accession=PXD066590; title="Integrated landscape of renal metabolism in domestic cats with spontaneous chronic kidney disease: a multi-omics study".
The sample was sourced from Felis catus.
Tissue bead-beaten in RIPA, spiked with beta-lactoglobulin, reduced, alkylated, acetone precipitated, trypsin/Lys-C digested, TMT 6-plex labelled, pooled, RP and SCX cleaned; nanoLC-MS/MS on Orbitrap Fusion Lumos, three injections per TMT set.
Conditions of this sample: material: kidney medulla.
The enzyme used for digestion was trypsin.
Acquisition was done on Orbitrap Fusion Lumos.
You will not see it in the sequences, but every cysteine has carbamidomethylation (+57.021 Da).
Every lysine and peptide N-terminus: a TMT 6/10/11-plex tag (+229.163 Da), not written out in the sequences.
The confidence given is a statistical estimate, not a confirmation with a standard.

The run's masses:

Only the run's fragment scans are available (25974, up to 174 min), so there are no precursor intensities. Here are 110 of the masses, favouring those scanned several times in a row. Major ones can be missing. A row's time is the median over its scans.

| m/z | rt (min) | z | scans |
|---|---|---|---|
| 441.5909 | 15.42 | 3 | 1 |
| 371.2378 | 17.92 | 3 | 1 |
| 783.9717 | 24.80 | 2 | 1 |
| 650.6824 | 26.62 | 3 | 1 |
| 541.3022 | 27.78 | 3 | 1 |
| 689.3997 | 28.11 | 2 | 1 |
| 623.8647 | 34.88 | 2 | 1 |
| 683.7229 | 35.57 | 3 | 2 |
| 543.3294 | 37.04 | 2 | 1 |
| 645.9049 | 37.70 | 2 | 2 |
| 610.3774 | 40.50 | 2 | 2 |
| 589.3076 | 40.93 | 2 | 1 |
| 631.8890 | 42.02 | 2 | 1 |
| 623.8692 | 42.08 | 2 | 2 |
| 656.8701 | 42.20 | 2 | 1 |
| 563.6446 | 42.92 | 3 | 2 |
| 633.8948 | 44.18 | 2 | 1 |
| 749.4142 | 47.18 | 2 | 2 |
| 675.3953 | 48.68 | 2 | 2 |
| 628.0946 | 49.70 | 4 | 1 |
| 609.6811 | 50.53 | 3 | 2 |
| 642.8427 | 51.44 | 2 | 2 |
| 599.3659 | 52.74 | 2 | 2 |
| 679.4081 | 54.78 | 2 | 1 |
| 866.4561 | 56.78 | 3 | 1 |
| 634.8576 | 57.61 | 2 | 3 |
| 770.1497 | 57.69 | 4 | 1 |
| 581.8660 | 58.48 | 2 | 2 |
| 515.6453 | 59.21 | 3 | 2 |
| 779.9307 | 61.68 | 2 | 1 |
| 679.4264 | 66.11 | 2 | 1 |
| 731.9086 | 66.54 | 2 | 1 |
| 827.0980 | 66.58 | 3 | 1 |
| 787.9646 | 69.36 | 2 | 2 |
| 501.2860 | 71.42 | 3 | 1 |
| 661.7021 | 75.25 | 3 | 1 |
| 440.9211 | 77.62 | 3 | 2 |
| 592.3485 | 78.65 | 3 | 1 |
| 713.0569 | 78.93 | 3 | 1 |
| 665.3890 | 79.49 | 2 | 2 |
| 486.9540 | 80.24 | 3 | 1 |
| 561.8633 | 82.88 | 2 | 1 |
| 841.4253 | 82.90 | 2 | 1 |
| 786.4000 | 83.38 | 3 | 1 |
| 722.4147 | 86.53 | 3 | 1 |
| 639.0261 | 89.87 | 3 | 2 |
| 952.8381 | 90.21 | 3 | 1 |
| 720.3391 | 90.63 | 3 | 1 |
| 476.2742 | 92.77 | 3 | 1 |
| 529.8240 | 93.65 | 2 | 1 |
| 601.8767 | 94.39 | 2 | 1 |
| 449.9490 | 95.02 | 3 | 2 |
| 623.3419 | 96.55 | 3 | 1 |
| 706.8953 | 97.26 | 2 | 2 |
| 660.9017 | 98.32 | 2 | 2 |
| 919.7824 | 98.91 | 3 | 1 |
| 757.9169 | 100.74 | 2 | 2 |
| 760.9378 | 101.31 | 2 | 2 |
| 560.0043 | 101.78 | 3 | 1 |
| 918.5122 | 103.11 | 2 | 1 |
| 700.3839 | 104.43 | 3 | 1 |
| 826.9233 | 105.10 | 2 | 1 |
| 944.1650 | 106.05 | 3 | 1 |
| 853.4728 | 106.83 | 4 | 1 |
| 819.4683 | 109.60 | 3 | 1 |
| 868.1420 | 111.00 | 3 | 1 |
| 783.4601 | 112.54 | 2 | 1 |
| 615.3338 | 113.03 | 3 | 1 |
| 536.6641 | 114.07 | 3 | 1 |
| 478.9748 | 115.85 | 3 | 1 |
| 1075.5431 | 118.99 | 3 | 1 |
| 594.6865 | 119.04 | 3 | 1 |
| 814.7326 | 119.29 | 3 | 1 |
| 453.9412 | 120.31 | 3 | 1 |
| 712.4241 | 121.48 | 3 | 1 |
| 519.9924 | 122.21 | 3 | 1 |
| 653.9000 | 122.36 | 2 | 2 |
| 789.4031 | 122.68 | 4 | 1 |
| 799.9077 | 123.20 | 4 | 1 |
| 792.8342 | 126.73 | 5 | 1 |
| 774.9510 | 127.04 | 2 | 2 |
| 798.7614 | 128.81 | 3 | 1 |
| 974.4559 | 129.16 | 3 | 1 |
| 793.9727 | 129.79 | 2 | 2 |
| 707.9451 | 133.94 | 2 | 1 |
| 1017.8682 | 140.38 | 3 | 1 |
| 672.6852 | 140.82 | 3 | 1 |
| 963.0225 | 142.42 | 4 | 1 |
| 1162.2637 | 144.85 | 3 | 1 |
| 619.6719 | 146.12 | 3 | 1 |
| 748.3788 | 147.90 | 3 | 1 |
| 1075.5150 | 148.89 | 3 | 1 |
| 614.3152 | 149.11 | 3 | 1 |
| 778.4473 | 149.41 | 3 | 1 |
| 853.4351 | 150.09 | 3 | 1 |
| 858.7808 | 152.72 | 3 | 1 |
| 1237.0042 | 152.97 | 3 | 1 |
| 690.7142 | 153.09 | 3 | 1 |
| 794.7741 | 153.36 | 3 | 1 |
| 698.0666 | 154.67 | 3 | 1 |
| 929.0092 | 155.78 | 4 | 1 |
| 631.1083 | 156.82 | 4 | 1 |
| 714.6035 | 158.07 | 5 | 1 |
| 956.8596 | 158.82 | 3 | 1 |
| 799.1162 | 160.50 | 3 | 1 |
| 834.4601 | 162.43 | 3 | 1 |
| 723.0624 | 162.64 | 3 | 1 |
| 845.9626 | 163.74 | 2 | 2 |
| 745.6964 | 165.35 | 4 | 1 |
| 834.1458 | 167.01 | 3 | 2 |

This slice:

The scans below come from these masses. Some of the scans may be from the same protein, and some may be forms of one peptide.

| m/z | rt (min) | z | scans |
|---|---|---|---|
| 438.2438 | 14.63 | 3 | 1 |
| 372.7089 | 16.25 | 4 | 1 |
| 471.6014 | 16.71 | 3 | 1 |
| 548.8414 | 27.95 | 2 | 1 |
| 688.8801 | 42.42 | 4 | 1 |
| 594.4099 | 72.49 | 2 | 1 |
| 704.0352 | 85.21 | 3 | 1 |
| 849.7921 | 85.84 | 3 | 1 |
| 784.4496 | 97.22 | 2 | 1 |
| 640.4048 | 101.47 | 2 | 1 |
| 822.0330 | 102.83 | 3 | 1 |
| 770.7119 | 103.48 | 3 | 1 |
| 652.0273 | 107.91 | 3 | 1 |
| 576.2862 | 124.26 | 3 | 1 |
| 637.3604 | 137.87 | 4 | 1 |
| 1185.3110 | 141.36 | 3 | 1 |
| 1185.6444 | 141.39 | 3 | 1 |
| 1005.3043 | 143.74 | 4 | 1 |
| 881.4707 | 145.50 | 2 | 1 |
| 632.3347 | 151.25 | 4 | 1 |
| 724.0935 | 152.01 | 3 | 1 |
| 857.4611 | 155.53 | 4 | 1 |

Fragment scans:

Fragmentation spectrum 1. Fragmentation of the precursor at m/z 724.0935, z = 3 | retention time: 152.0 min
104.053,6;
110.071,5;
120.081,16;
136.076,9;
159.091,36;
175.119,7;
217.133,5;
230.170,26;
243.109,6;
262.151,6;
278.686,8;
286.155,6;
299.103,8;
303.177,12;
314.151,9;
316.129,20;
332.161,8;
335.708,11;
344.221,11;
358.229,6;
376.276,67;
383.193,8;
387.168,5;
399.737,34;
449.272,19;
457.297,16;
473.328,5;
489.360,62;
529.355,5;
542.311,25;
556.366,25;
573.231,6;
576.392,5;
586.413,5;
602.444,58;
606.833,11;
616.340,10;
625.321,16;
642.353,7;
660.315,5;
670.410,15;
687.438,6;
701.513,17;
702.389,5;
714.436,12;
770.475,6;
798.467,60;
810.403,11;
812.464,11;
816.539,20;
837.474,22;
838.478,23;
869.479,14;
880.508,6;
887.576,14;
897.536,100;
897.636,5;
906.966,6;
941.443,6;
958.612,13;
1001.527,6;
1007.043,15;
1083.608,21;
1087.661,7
Proposed peptides:
1. QVVNQVWEAADVLIK | very high, 99%
From: HECT-type E3 ubiquitin transferase (HUWE1, A0ABI7WBH8)
Ion assignments: 376.276: y1 +K, 489.360: y2 +I, 602.444: y3 +L, 701.513: y4 +V, 816.539: y5 +D, 887.576: y6 +A, 958.612: y7 +A, 1087.661: y8 +E, 358.229: b1 +Q, 457.297: b2 +V, 556.366: b3 +V, 670.410: b4 +N, 798.467: b5 +Q, 897.536: b6 +V, 1083.608: b7 +W, 880.508: b6-NH3, 770.475: a5, 243.109: int(NQ), 286.155: int(VW), 316.129: int(WE), 387.168: int(WEA), 159.091: imm. W, 230.170: tag ion

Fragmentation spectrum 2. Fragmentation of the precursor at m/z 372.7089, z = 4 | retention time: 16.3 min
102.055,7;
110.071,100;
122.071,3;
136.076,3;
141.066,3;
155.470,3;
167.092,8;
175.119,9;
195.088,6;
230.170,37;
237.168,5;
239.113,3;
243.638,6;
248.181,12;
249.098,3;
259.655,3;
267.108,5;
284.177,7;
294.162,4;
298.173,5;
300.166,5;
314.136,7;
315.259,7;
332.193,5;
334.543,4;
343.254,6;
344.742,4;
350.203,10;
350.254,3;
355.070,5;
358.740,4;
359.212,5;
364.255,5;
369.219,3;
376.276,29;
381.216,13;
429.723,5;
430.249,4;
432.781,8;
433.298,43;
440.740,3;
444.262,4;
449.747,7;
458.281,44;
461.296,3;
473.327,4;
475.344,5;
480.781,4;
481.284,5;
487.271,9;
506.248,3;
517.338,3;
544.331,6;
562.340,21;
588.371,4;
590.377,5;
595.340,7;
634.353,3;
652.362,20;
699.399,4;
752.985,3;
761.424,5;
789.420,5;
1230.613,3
Proposed peptides:
1. IDHGHHEGK | very high, 99%
From: Alkaline phosphatase, tissue-nonspecific isozyme (ALPL, Q29486)
Ion assignments: 376.276: y1 +K, 433.298: y2 +G, 562.340: y3 +E, 699.399: y4 +H, 350.203: y4++, 343.254: b1 +I, 458.281: b2 +D, 595.340: b3 +H, 298.173: b3++, 652.362: b4 +G, 789.420: b5 +H, 544.331: y3-H2O, 634.353: b4-H2O, 315.259: a1, 761.424: a5, 167.092: int(HG-CO), 195.088: int(HG), 239.113: int(HE-CO), 249.098: int(HE-H2O), 267.108: int(HE), 102.055: imm. E, 110.071: imm. H, 230.170: tag ion

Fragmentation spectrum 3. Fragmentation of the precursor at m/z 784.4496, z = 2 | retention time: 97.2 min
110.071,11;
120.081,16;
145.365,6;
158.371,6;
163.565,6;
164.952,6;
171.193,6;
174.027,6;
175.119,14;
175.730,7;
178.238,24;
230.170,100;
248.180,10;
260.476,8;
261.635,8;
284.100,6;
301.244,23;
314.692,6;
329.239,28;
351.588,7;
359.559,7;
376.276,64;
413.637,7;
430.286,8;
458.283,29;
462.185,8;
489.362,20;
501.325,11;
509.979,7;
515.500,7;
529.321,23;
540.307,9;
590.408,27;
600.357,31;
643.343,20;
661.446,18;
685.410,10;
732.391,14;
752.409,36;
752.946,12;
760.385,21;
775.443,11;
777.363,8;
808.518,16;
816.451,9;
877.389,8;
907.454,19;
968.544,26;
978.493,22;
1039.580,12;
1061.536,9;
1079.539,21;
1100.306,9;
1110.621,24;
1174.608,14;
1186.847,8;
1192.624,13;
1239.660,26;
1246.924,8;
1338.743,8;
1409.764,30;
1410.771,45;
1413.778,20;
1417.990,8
Proposed peptides:
1. VEAACFATIK | very high, 99%
From: Isocitrate dehydrogenase [NAD] subunit, mitochondrial (IDH3A, A0ABI7Z6N7)
Ion assignments: 376.276: y1 +K, 489.362: y2 +I, 590.408: y3 +T, 661.446: y4 +A, 808.518: y5 +F, 968.544: y6 +C, 1039.580: y7 +A, 1110.621: y8 +A, 1239.660: y9 +E, 329.239: b1 +V, 458.283: b2 +E, 529.321: b3 +A, 600.357: b4 +A, 760.385: b5 +C, 907.454: b6 +F, 978.493: b7 +A, 1079.539: b8 +T, 1192.624: b9 +I, 1061.536: b8-H2O, 1174.608: b9-H2O, 301.244: a1, 430.286: a2, 501.325: a3, 732.391: a5, 775.443: parent-H2O++, 120.081: imm. F, 230.170: tag ion

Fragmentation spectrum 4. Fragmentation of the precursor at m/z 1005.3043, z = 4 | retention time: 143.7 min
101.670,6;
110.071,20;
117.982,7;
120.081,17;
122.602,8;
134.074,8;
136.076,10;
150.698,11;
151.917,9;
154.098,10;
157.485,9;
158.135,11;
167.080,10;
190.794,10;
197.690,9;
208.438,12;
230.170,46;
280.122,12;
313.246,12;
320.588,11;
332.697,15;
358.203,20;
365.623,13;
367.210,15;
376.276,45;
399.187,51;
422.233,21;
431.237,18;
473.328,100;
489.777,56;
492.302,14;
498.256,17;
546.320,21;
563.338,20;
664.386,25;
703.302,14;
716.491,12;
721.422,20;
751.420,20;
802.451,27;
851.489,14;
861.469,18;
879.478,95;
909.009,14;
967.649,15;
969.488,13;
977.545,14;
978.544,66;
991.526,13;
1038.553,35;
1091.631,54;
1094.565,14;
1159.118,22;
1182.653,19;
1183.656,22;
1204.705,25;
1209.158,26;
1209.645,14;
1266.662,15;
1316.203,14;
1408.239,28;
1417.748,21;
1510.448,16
Proposed peptides:
1. YVATSQVLLPSVDVLQGSDDFLTCNVKHPK | very high, 99%
From: Ig-like domain-containing protein (A0ABI7Y275)
Ion assignments: 376.276: y1 +K, 473.328: y2 +P, 967.649: y4 +KH, 721.422: y8++, 909.009: y11++ +DFL, 1038.553: y14++ +GSD, 1159.118: y16++ +LQ, 492.302: b2 +YV, 563.338: b3 +A, 664.386: b4 +T, 751.420: b5 +S, 879.478: b6 +Q, 978.544: b7 +V, 1091.631: b8 +L, 1204.705: b9 +L, 861.469: b6-H2O, 399.187: int(PSVD), 498.256: int(PSVDV), 110.071: imm. H, 120.081: imm. F, 136.076: imm. Y, 230.170: tag ion

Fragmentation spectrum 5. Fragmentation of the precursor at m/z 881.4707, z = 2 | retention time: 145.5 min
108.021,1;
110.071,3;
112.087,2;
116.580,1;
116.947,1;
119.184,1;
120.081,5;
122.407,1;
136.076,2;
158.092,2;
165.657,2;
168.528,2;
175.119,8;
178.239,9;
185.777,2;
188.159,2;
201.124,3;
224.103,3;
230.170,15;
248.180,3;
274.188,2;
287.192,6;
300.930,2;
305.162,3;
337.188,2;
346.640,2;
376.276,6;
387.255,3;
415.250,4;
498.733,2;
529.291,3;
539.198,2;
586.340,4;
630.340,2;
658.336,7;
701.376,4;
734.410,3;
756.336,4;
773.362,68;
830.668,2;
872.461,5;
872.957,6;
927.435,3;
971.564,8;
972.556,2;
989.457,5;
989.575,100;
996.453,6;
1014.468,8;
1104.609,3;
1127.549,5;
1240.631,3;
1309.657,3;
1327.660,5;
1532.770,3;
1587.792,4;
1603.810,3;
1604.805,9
Proposed peptides:
1. GQNEDPGSLLSLFR | very high, 99%
From: Glycosyl hydrolase family 13 catalytic domain-containing protein (SLC3A2, A0ABI8A966)
Ion assignments: 175.119: y1 +R, 989.575: y9, 1104.609: y10 +D, 287.192: b1 +G, 415.250: b2 +Q, 529.291: b3 +N, 658.336: b4 +E, 773.362: b5 +D, 927.435: b7 +PG, 1014.468: b8 +S, 1127.549: b9 +L, 1240.631: b10 +L, 1327.660: b11 +S, 158.092: y1-NH3, 305.162: y2-NH3, 971.564: y9-H2O, 972.556: y9-NH3, 756.336: b5-NH3, 996.453: b8-H2O, 1309.657: b11-H2O, 387.255: a2, 630.340: a4, 872.461: parent-H2O++, 872.957: parent-NH3++, 201.124: int(SL), 112.087: imm. R-NH3, 120.081: imm. F, 230.170: tag ion

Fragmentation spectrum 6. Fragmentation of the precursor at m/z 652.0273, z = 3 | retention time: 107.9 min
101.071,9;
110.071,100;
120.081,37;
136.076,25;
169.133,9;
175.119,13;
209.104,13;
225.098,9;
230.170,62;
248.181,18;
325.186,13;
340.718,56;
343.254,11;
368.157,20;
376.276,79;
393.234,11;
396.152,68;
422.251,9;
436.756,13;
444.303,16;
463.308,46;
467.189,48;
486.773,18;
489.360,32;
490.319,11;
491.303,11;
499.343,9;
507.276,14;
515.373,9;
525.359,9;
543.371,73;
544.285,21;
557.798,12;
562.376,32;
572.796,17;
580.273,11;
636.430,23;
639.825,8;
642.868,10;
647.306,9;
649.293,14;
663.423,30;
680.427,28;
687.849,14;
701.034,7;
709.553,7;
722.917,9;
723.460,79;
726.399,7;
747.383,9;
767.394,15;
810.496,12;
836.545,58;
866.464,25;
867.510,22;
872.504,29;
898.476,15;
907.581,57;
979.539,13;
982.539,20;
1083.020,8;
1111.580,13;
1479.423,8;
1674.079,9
Proposed peptides:
1. LTVHYEN(deam)GFTVSK | very high, 99%
From: Syntrophin beta 2 (SNTB2, A0ABI7WBV6)
Ion assignments: 376.276: y1 +K, 463.308: y2 +S, 562.376: y3 +V, 663.423: y4 +T, 810.496: y5 +F, 867.510: y6 +G, 982.539: y7 +N(deam), 1111.580: y8 +E, 343.254: b1 +L, 444.303: b2 +T, 543.371: b3 +V, 680.427: b4 +H, 340.718: b4++, 422.251: b5++ +Y, 486.773: b6++ +E, 544.285: b7++ +N(deam), 572.796: b8++ +G, 747.383: y11-NH3++, 525.359: b3-H2O, 687.849: b10-H2O++, 515.373: a3, 110.071: imm. H, 120.081: imm. F, 136.076: imm. Y, 230.170: tag ion

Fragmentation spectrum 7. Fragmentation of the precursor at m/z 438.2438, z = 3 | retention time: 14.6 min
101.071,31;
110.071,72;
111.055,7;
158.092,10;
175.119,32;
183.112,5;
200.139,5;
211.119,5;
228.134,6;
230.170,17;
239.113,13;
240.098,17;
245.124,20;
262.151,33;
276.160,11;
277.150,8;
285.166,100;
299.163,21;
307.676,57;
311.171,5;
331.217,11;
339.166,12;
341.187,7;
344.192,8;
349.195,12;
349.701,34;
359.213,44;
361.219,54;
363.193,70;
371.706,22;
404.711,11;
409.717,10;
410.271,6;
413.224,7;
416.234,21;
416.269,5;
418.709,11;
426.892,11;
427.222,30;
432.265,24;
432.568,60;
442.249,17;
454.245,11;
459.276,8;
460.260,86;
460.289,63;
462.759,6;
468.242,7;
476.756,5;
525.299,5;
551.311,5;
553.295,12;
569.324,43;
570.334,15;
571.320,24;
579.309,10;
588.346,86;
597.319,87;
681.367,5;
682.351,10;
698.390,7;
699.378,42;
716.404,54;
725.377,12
Proposed peptides:
1. ETHQQVVSR | very high, 99%
From: Na(+)/H(+) exchange regulatory cofactor NHE-RF (SLC9A3R1, A0ABI8AF27)
Ion assignments: 175.119: y1 +R, 262.151: y2 +S, 361.219: y3 +V, 460.289: y4 +V, 588.346: y5 +Q, 716.404: y6 +Q, 359.213: b1 +E, 460.260: b2 +T, 597.319: b3 +H, 299.163: b3++, 725.377: b4 +Q, 363.193: b4++, 427.222: b5++ +Q, 476.756: b6++ +V, 158.092: y1-NH3, 245.124: y2-NH3, 344.192: y3-NH3, 570.334: y5-H2O, 571.320: y5-NH3, 698.390: y6-H2O, 699.378: y6-NH3, 349.701: y6-H2O++, 442.249: b2-H2O, 579.309: b3-H2O, 418.709: b5-NH3++, 468.242: b6-NH3++, 331.217: a1, 432.265: a2, 569.324: a3, 432.568: parent-NH3+++, 200.139: int(QV-CO), 211.119: int(TH-CO), 228.134: int(QV), 239.113: int(TH), 101.071: imm. Q, 110.071: imm. H, 230.170: tag ion

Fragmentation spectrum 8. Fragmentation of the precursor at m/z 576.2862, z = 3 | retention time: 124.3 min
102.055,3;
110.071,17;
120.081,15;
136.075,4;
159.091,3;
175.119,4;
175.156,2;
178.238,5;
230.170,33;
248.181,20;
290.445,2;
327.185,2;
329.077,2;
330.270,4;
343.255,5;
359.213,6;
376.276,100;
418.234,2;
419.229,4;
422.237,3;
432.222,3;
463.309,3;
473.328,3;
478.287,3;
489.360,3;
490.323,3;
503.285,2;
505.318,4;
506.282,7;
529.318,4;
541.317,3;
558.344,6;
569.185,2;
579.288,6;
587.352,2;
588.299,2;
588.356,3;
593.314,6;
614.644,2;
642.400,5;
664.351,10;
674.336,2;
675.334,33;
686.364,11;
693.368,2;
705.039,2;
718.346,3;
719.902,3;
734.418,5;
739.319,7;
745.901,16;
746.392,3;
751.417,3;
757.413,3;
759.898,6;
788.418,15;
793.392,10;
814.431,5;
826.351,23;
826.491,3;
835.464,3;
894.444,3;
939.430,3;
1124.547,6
Proposed peptides: none found

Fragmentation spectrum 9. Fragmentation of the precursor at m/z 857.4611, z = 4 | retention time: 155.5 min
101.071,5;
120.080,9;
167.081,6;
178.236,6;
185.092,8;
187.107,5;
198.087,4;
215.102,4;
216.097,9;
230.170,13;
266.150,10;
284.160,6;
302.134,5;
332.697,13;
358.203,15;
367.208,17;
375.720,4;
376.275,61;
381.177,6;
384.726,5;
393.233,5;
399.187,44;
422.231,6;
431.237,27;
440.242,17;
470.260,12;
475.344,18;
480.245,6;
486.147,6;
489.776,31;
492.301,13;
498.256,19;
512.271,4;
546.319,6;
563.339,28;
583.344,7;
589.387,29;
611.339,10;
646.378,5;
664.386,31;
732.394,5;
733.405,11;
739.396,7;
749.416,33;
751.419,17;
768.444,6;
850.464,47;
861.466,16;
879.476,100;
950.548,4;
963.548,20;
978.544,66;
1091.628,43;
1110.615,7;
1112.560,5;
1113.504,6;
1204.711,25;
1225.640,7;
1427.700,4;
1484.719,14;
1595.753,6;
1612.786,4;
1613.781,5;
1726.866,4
Against scan 4, the neutral mass is about 591.37 Da lighter. Shared peaks include that scan's b3, b4, b5, b6, b7, b8, b9 and y1.
Proposed peptides:
1. YVATSQVLLPSVDVLQGSDDFLTCNVK | very high, 99%
From: Ig-like domain-containing protein (A0ABI7Y275)
Ion assignments: 376.275: y1 +K, 475.344: y2 +V, 589.387: y3 +N, 749.416: y4 +C, 850.464: y5 +T, 963.548: y6 +L, 1110.615: y7 +F, 1225.640: y8 +D, 1427.700: y10 +SD, 1484.719: y11 +G, 1612.786: y12 +Q, 393.233: b1 +Y, 492.301: b2 +V, 563.339: b3 +A, 664.386: b4 +T, 751.419: b5 +S, 879.476: b6 +Q, 978.544: b7 +V, 1091.628: b8 +L, 1204.711: b9 +L, 732.394: y4-NH3, 1595.753: y12-NH3, 646.378: b4-H2O, 733.405: b5-H2O, 861.466: b6-H2O, 950.548: a7, 167.081: int(PS-H2O), 185.092: int(PS), 187.107: int(SV), 198.087: int(SQ-H2O), 215.102: int(VD), 216.097: int(SQ), 266.150: int(PSV-H2O), 284.160: int(PSV), 302.134: int(SVD), 399.187: int(PSVD), 498.256: int(PSVDV), 611.339: int(PSVDVL), 101.071: imm. Q, 120.080: imm. F, 230.170: tag ion, 1613.781: y12 iso1

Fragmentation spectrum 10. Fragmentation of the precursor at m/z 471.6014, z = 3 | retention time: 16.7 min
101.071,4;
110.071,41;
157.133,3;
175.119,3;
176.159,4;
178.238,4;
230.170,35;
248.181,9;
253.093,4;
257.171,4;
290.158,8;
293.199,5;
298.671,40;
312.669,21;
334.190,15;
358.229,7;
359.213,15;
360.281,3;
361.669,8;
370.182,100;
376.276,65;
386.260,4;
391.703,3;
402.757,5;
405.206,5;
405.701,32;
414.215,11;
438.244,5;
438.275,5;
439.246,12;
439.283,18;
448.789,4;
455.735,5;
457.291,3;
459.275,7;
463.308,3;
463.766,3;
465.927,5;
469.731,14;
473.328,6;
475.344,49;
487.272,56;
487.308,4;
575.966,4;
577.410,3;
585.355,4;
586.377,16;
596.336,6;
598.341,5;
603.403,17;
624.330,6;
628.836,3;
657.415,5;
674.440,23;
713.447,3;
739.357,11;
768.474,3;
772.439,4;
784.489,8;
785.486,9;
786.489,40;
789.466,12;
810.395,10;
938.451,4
Proposed peptides:
1. EQHDAQVK | very high, 99%
From: Lamin B1 (LMNB1, A0ABI7YM16)
Ion assignments: 376.276: y1 +K, 475.344: y2 +V, 603.403: y3 +Q, 674.440: y4 +A, 789.466: y5 +D, 463.766: y6++ +H, 359.213: b1 +E, 487.272: b2 +Q, 624.330: b3 +H, 312.669: b3++, 739.357: b4 +D, 370.182: b4++, 810.395: b5 +A, 405.701: b5++, 938.451: b6 +Q, 469.731: b6++, 586.377: y3-NH3, 657.415: y4-NH3, 772.439: y5-NH3, 361.669: b4-NH3++, 459.275: a2, 596.336: a3, 465.927: parent-NH3+++, 253.093: int(HD), 101.071: imm. Q, 110.071: imm. H, 230.170: tag ion

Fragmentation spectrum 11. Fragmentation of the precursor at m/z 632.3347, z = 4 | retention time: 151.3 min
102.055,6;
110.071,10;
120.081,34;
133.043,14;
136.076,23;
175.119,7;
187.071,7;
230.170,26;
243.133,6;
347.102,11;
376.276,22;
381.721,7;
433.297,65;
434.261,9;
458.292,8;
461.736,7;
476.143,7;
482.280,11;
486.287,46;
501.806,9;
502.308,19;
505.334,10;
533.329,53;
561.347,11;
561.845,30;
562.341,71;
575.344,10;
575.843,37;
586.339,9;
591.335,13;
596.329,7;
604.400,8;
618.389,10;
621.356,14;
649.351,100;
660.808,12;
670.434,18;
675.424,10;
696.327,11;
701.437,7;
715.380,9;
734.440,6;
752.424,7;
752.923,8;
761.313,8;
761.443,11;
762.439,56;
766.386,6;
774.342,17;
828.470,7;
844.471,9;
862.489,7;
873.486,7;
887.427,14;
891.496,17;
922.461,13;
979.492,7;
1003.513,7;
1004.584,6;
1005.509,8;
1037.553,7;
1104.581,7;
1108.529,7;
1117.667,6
Proposed peptides:
1. GAGAYICGEETALIESIEGK | very high, 99%
From: NADH dehydrogenase [ubiquinone] flavoprotein 1, mitochondrial (NDUFV1, A0ABI7YUI9)
Ion assignments: 376.276: y1 +K, 433.297: y2 +G, 562.341: y3 +E, 675.424: y4 +I, 891.496: y6 +ES, 1004.584: y7 +I, 1117.667: y8 +L, 486.287: b4, 649.351: b5 +Y, 762.439: b6 +I, 922.461: b7 +C, 979.492: b8 +G, 1108.529: b9 +E, 873.486: y6-H2O, 586.339: y9-NH3++, 458.292: a4, 621.356: a5, 734.440: a6, 187.071: int(GE), 243.133: int(IE), 347.102: int(CGE), 476.143: int(CGEE), 102.055: imm. E, 133.043: imm. C(cam), 136.076: imm. Y, 230.170: tag ion

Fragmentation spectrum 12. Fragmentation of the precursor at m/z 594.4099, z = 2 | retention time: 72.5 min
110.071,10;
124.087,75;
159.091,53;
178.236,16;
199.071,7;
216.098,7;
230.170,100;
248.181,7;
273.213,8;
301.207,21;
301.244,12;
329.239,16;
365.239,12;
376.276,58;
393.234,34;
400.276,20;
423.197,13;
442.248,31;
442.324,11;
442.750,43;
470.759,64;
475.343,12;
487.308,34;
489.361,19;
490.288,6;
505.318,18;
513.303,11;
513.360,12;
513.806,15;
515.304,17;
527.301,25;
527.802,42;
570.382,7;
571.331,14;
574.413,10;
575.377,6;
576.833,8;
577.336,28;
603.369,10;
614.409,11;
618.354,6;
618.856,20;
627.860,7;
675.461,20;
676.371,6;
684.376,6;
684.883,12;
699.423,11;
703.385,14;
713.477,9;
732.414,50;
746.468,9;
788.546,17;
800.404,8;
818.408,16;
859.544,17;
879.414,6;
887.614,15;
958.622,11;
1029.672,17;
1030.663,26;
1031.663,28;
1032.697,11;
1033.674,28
Proposed peptides:
1. AVLTVVK | very high, 99%
From: A-kinase anchor protein 2 C-terminal domain-containing protein (PALM2AKAP2, A0ABI7WIE6)
Ion assignments: 376.276: y1 +K, 475.343: y2 +V, 574.413: y3 +V, 675.461: y4 +T, 788.546: y5 +L, 887.614: y6 +V, 301.207: b1 +A, 400.276: b2 +V, 513.360: b3 +L, 614.409: b4 +T, 713.477: b5 +V, 273.213: a1, 230.170: tag ion

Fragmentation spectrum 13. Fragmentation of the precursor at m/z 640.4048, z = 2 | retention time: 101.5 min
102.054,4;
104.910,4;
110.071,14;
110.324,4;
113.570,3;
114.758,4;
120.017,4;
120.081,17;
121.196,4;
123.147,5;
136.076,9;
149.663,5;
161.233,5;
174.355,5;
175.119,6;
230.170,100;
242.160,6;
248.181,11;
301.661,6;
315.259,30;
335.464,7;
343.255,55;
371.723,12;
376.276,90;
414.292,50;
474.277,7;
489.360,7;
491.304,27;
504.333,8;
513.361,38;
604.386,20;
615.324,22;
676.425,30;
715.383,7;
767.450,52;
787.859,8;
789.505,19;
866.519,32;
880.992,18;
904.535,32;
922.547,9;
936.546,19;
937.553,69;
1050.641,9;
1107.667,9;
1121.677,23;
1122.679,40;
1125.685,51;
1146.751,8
Proposed peptides:
1. LAVYIDK | very high, 99%
From: Lamin B1 (LMNB1, A0ABI7YM16)
Ion assignments: 376.276: y1 +K, 491.304: y2 +D, 604.386: y3 +I, 767.450: y4 +Y, 866.519: y5 +V, 937.553: y6 +A, 343.255: b1 +L, 414.292: b2 +A, 513.361: b3 +V, 676.425: b4 +Y, 789.505: b5 +I, 904.535: b6 +D, 474.277: y2-NH3, 315.259: a1, 136.076: imm. Y, 230.170: tag ion

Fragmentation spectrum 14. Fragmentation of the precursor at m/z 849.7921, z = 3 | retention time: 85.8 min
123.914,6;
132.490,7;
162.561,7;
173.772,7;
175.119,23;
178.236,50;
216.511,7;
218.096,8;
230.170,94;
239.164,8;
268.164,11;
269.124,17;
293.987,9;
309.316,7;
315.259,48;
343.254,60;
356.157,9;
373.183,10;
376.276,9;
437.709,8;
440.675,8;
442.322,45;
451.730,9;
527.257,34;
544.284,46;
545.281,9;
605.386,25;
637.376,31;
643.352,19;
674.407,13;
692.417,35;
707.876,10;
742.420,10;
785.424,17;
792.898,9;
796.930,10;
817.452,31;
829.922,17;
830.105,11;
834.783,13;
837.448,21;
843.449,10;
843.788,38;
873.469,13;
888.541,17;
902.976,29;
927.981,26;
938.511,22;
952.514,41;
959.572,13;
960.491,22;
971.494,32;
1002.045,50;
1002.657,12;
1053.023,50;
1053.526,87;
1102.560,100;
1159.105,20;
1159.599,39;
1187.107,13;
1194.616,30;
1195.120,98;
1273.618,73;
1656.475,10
Proposed peptides: unidentified
Seems to contain ions of: IVYSPVAGTRPSESMVVPGNTR/3 at m/z 849.46, with 175.119: y1, 442.322: b2, 544.284: y5, 605.386: b3, 643.352: y6, 692.417: b4, 742.420: y7, 888.541: b6, 959.572: b7, 960.491: y9, 1273.618: y12

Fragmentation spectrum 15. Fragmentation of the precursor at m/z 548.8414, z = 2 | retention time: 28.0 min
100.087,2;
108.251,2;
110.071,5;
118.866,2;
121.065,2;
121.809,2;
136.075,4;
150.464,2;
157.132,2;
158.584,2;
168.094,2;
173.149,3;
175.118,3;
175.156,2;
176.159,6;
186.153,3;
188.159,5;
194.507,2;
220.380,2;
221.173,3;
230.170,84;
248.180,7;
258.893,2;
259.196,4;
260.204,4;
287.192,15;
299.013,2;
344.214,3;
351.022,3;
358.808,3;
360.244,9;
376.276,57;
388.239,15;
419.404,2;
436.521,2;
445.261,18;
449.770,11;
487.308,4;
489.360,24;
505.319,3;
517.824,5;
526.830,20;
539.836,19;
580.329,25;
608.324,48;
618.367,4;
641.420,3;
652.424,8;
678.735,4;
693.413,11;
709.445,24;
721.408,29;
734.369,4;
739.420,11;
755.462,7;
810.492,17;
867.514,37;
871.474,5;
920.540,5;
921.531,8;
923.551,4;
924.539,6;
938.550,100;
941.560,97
Proposed peptides: unidentified

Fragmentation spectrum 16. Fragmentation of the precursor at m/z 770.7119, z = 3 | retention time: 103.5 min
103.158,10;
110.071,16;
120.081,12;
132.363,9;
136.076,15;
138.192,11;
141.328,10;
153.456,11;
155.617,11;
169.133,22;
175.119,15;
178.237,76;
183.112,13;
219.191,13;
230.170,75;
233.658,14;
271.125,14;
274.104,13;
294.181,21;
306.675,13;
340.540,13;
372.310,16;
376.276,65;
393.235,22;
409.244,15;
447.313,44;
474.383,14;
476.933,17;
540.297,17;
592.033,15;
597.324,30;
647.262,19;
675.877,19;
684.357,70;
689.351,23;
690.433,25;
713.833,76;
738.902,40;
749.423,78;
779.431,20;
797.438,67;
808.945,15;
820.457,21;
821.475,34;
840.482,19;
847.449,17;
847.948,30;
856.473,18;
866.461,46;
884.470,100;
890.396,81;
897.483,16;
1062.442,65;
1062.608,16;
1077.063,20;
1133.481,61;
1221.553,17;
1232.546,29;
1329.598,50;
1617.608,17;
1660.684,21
Proposed peptides:
1. YFGSLSPPVAGDSRPGGGSGES | very high, 99%
From: Inosine triphosphate pyrophosphatase (ITPA, A0ABI8AJ92)
Ion assignments: 647.262: y8, 890.396: y10 +SR, 1062.442: y12 +GD, 1133.481: y13 +A, 1232.546: y14 +V, 1329.598: y15 +P, 713.833: y16++ +P, 393.235: b1 +Y, 540.297: b2 +F, 597.324: b3 +G, 684.357: b4 +S, 797.438: b5 +L, 884.470: b6 +S, 274.104: y3-H2O, 779.431: b5-H2O, 866.461: b6-H2O, 856.473: a6, 294.181: int(PPV), 120.081: imm. F, 136.076: imm. Y, 230.170: tag ion

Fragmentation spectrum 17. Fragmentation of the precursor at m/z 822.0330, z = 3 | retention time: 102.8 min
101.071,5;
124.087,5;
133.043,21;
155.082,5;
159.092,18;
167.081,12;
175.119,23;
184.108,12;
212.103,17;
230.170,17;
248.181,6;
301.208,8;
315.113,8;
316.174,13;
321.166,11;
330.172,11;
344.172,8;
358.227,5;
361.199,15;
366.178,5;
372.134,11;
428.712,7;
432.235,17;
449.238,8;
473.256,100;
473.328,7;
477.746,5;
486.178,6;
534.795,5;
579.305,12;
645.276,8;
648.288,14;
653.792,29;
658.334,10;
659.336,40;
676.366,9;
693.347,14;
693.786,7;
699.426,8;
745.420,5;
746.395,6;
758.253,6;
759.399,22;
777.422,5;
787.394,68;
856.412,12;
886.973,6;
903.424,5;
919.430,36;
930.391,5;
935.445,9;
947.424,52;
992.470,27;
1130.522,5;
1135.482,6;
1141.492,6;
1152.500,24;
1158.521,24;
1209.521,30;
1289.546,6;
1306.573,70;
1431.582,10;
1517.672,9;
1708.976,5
Proposed peptides:
1. AGDWQCPNPGCGNQNFAWR | very high, 99%
From: EWS RNA binding protein 1 (EWSR1, A0ABI8AGJ4)
Ion assignments: 175.119: y1 +R, 361.199: y2 +W, 432.235: y3 +A, 579.305: y4 +F, 693.347: y5 +N, 935.445: y7 +NQ, 992.470: y8 +G, 1152.500: y9 +C, 1209.521: y10 +G, 1306.573: y11 +P, 653.792: y11++, 1517.672: y13 +PN, 301.208: b1 +A, 358.227: b2 +G, 473.256: b3 +D, 659.336: b4 +W, 787.394: b5 +Q, 947.424: b6 +C, 1158.521: b8 +PN, 344.172: y2-NH3, 1135.482: y9-NH3, 1289.546: y11-NH3, 645.276: y11-NH3++, 930.391: b6-NH3, 1141.492: b8-NH3, 759.399: a5, 919.430: a6, 1130.522: a8, 155.082: int(PG), 184.108: int(PN-CO), 212.103: int(PN), 315.113: int(PGC), 366.178: int(PNPG), 372.134: int(CPN), 486.178: int(PGCGN), 101.071: imm. Q, 133.043: imm. C(cam), 159.092: imm. W, 230.170: tag ion

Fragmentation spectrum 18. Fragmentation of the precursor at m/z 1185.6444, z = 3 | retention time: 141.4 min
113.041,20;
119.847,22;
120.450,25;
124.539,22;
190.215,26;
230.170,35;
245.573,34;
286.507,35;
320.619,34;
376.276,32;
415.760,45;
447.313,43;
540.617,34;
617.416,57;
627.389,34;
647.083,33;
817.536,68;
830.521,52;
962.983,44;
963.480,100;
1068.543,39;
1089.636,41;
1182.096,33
Proposed peptides:
1. KQDSTAPSSTSSSSDPILDFNISLAVAK isolated at M+1 | high, 90%
From: Na(+)/H(+) exchange regulatory cofactor NHE-RF (SLC9A3R1, A0ABI8AF27)
Ion assignments: 376.276: y1 +K, 447.313: y2 +A, 617.416: y4 +AV, 817.536: y6 +SL, 830.521: b3 +KQD, 415.760: b3++, 1089.636: b6 +STA, 962.983: b15++, 1182.096: b19++, 230.170: tag ion, 963.480: b15++ iso1

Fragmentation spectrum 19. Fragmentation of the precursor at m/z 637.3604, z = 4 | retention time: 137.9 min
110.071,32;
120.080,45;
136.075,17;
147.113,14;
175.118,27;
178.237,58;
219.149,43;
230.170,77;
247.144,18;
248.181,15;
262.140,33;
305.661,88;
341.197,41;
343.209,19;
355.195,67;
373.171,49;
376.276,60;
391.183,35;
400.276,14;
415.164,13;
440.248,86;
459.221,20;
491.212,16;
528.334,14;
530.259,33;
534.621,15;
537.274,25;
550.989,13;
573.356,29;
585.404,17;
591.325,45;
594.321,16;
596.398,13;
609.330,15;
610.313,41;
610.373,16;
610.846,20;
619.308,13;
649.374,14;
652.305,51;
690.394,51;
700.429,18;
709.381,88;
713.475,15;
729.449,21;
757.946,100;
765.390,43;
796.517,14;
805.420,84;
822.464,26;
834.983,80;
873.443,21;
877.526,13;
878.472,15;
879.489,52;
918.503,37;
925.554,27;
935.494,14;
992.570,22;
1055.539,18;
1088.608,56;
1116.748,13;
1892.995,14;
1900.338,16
Proposed peptides:
1. AVLTVVKDDDPGILDQFSR | very high, 99%
From: A-kinase anchor protein 2 C-terminal domain-containing protein (PALM2AKAP2, A0ABI7WIE6)
Ion assignments: 175.118: y1 +R, 537.274: y4 +QFS, 652.305: y5 +D, 765.390: y6 +L, 878.472: y7 +I, 935.494: y8 +G, 400.276: b2 +AV, 713.475: b5 +LTV, 585.404: b7++ +VK, 700.429: b9++ +DD, 757.946: b10++ +D, 834.983: b12++ +PG, 596.398: b4-H2O, 120.080: imm. F, 230.170: tag ion

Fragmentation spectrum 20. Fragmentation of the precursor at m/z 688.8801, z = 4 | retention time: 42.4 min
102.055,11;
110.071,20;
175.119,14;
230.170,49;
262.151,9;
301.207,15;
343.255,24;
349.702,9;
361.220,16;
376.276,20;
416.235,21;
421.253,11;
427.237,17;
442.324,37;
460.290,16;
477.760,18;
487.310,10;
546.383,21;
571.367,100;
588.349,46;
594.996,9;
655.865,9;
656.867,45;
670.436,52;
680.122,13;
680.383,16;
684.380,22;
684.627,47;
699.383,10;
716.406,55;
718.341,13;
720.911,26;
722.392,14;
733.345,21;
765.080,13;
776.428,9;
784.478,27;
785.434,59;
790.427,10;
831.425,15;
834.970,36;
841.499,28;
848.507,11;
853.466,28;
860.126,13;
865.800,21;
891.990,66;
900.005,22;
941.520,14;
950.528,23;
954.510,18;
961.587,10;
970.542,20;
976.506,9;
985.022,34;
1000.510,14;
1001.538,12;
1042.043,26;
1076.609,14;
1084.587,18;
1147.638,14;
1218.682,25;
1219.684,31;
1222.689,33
Against scan 7, this peptide measures about 1439.78 Da heavier. Recurring here: that scan's y1, y2, y3, y4, y5 and y6.
Proposed peptides:
1. LVEVNGENVEKETHQQVVSR | very high, 99%
From: Na(+)/H(+) exchange regulatory cofactor NHE-RF (SLC9A3R1, A0ABI8AF27)
Ion assignments: 175.119: y1 +R, 262.151: y2 +S, 361.220: y3 +V, 460.290: y4 +V, 588.349: y5 +Q, 716.406: y6 +Q, 853.466: y7 +H, 427.237: y7++, 954.510: y8 +T, 477.760: y8++, 720.911: y10++ +KE, 785.434: y11++ +E, 834.970: y12++ +V, 891.990: y13++ +N, 594.996: y13+++, 985.022: y15++ +GE, 1042.043: y16++ +N, 343.255: b1 +L, 442.324: b2 +V, 571.367: b3 +E, 670.436: b4 +V, 784.478: b5 +N, 841.499: b6 +G, 970.542: b7 +E, 1084.587: b8 +N, 900.005: b12++, 950.528: b13++ +T, 722.392: b15+++ +HQ, 765.080: b16+++ +Q, 699.383: y6-NH3, 349.702: y6-H2O++, 776.428: y11-H2O++, 976.506: y15-NH3++, 941.520: b13-H2O++, 684.380: parent-H2O++++, 684.627: parent-NH3++++, 487.310: int(EK), 102.055: imm. E, 110.071: imm. H, 230.170: tag ion

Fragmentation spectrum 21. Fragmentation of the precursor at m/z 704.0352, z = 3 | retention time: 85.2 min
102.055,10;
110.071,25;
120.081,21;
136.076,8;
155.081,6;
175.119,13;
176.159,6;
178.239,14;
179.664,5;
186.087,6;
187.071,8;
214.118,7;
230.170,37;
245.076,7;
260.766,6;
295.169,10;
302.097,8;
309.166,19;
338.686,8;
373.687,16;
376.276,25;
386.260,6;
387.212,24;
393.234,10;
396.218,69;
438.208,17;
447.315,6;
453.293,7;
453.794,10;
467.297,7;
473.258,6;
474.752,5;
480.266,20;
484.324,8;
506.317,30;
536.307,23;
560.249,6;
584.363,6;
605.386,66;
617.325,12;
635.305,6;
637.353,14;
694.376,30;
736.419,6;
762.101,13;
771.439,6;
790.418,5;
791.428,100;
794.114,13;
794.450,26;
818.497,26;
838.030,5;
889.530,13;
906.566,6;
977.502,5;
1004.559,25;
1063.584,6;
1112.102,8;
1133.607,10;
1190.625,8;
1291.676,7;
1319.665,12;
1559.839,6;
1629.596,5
Proposed peptides:
1. YLVVNADEGEPGTCK | very high, 99%
From: NADH dehydrogenase [ubiquinone] flavoprotein 1, mitochondrial (NDUFV1, A0ABI7YUI9)
Ion assignments: 376.276: y1 +K, 536.307: y2 +C, 637.353: y3 +T, 694.376: y4 +G, 791.428: y5 +P, 396.218: y5++, 393.234: b1 +Y, 506.317: b2 +L, 605.386: b3 +V, 818.497: b5 +VN, 889.530: b6 +A, 1004.559: b7 +D, 1133.607: b8 +E, 1190.625: b9 +G, 1319.665: b10 +E, 338.686: y4-H2O++, 387.212: y5-H2O++, 1291.676: a10, 155.081: int(PG), 186.087: int(NA), 187.071: int(AD), 214.118: int(VN), 245.076: int(DE), 302.097: int(DEG), 102.055: imm. E, 136.076: imm. Y, 230.170: tag ion

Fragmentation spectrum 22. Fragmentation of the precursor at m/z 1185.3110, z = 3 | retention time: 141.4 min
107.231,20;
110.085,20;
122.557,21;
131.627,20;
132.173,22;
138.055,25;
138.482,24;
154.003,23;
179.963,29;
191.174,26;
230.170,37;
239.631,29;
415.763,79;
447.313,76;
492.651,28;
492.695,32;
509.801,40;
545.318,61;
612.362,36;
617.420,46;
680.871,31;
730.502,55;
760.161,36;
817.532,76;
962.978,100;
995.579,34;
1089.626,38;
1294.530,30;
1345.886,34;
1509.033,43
Proposed peptides:
1. KQDSTAPSSTSSSSDPILDFNISLAVAK | high, 90%
From: Na(+)/H(+) exchange regulatory cofactor NHE-RF (SLC9A3R1, A0ABI8AF27)
Ion assignments: 447.313: y2 +AK, 617.420: y4 +AV, 730.502: y5 +L, 817.532: y6 +S, 415.763: b3++ +KQD, 509.801: b5++ +ST, 1089.626: b6 +A, 545.318: b6++, 680.871: b9++ +PSS, 962.978: b15++, 230.170: tag ion

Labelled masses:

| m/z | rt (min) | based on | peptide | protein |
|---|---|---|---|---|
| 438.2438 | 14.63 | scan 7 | ETHQQVVSR | SLC9A3R1 |
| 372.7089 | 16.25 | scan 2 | IDHGHHEGK | ALPL |
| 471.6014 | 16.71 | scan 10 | EQHDAQVK | LMNB1 |
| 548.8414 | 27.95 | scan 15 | unassigned | - |
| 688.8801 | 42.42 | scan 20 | LVEVNGENVEKETHQQVVSR | SLC9A3R1 |
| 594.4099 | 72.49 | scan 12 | AVLTVVK | PALM2AKAP2 |
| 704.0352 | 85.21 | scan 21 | YLVVNADEGEPGTCK | NDUFV1 |
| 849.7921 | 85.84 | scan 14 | unassigned | - |
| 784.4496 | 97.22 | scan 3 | VEAACFATIK | IDH3A |
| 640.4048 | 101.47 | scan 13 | LAVYIDK | LMNB1 |
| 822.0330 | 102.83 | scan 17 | AGDWQCPNPGCGNQNFAWR | EWSR1 |
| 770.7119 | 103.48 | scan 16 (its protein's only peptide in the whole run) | YFGSLSPPVAGDSRPGGGSGES | ITPA (rests on one peptide) |
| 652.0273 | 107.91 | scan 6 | LTVHYEN(deam)GFTVSK | SNTB2 |
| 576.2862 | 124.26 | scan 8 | unassigned | - |
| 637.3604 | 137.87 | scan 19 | AVLTVVKDDDPGILDQFSR | PALM2AKAP2 |
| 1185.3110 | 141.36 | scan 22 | KQDSTAPSSTSSSSDPILDFNISLAVAK | SLC9A3R1 |
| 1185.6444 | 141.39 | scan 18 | KQDSTAPSSTSSSSDPILDFNISLAVAK isolated at M+1 | SLC9A3R1 |
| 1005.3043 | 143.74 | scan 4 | YVATSQVLLPSVDVLQGSDDFLTCNVKHPK | Ig-like domain-containing protein (A0ABI7Y275) |
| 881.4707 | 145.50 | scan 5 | GQNEDPGSLLSLFR | SLC3A2 |
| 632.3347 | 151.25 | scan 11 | GAGAYICGEETALIESIEGK | NDUFV1 |
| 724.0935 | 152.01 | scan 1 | QVVNQVWEAADVLIK | HUWE1 |
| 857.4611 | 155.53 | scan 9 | YVATSQVLLPSVDVLQGSDDFLTCNVK | Ig-like domain-containing protein (A0ABI7Y275) |

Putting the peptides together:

- Scans 4 and 9: 2 peptides of Ig-like domain-containing protein (A0ABI7Y275). These scans cover residues 42-71 of its 256 residues.
- Scans 7, 18, 20 and 22: 3 peptides of Na(+)/H(+) exchange regulatory cofactor NHE-RF (SLC9A3R1, A0ABI8AF27). These scans cover residues 59-78 and 312-339 of its 366 residues.
- Scans 10 and 13: 2 peptides of Lamin B1 (LMNB1, A0ABI7YM16). These scans cover residues 43-49 and 251-258 of its 586 residues.
- Scans 11 and 21: 2 peptides of NADH dehydrogenase [ubiquinone] flavoprotein 1, mitochondrial (NDUFV1, A0ABI7YUI9). These scans cover residues 112-126 and 200-219 of its 464 residues.
- Scans 12 and 19: 2 peptides of A-kinase anchor protein 2 C-terminal domain-containing protein (PALM2AKAP2, A0ABI7WIE6). These scans cover residues 901-919 of its 1319 residues.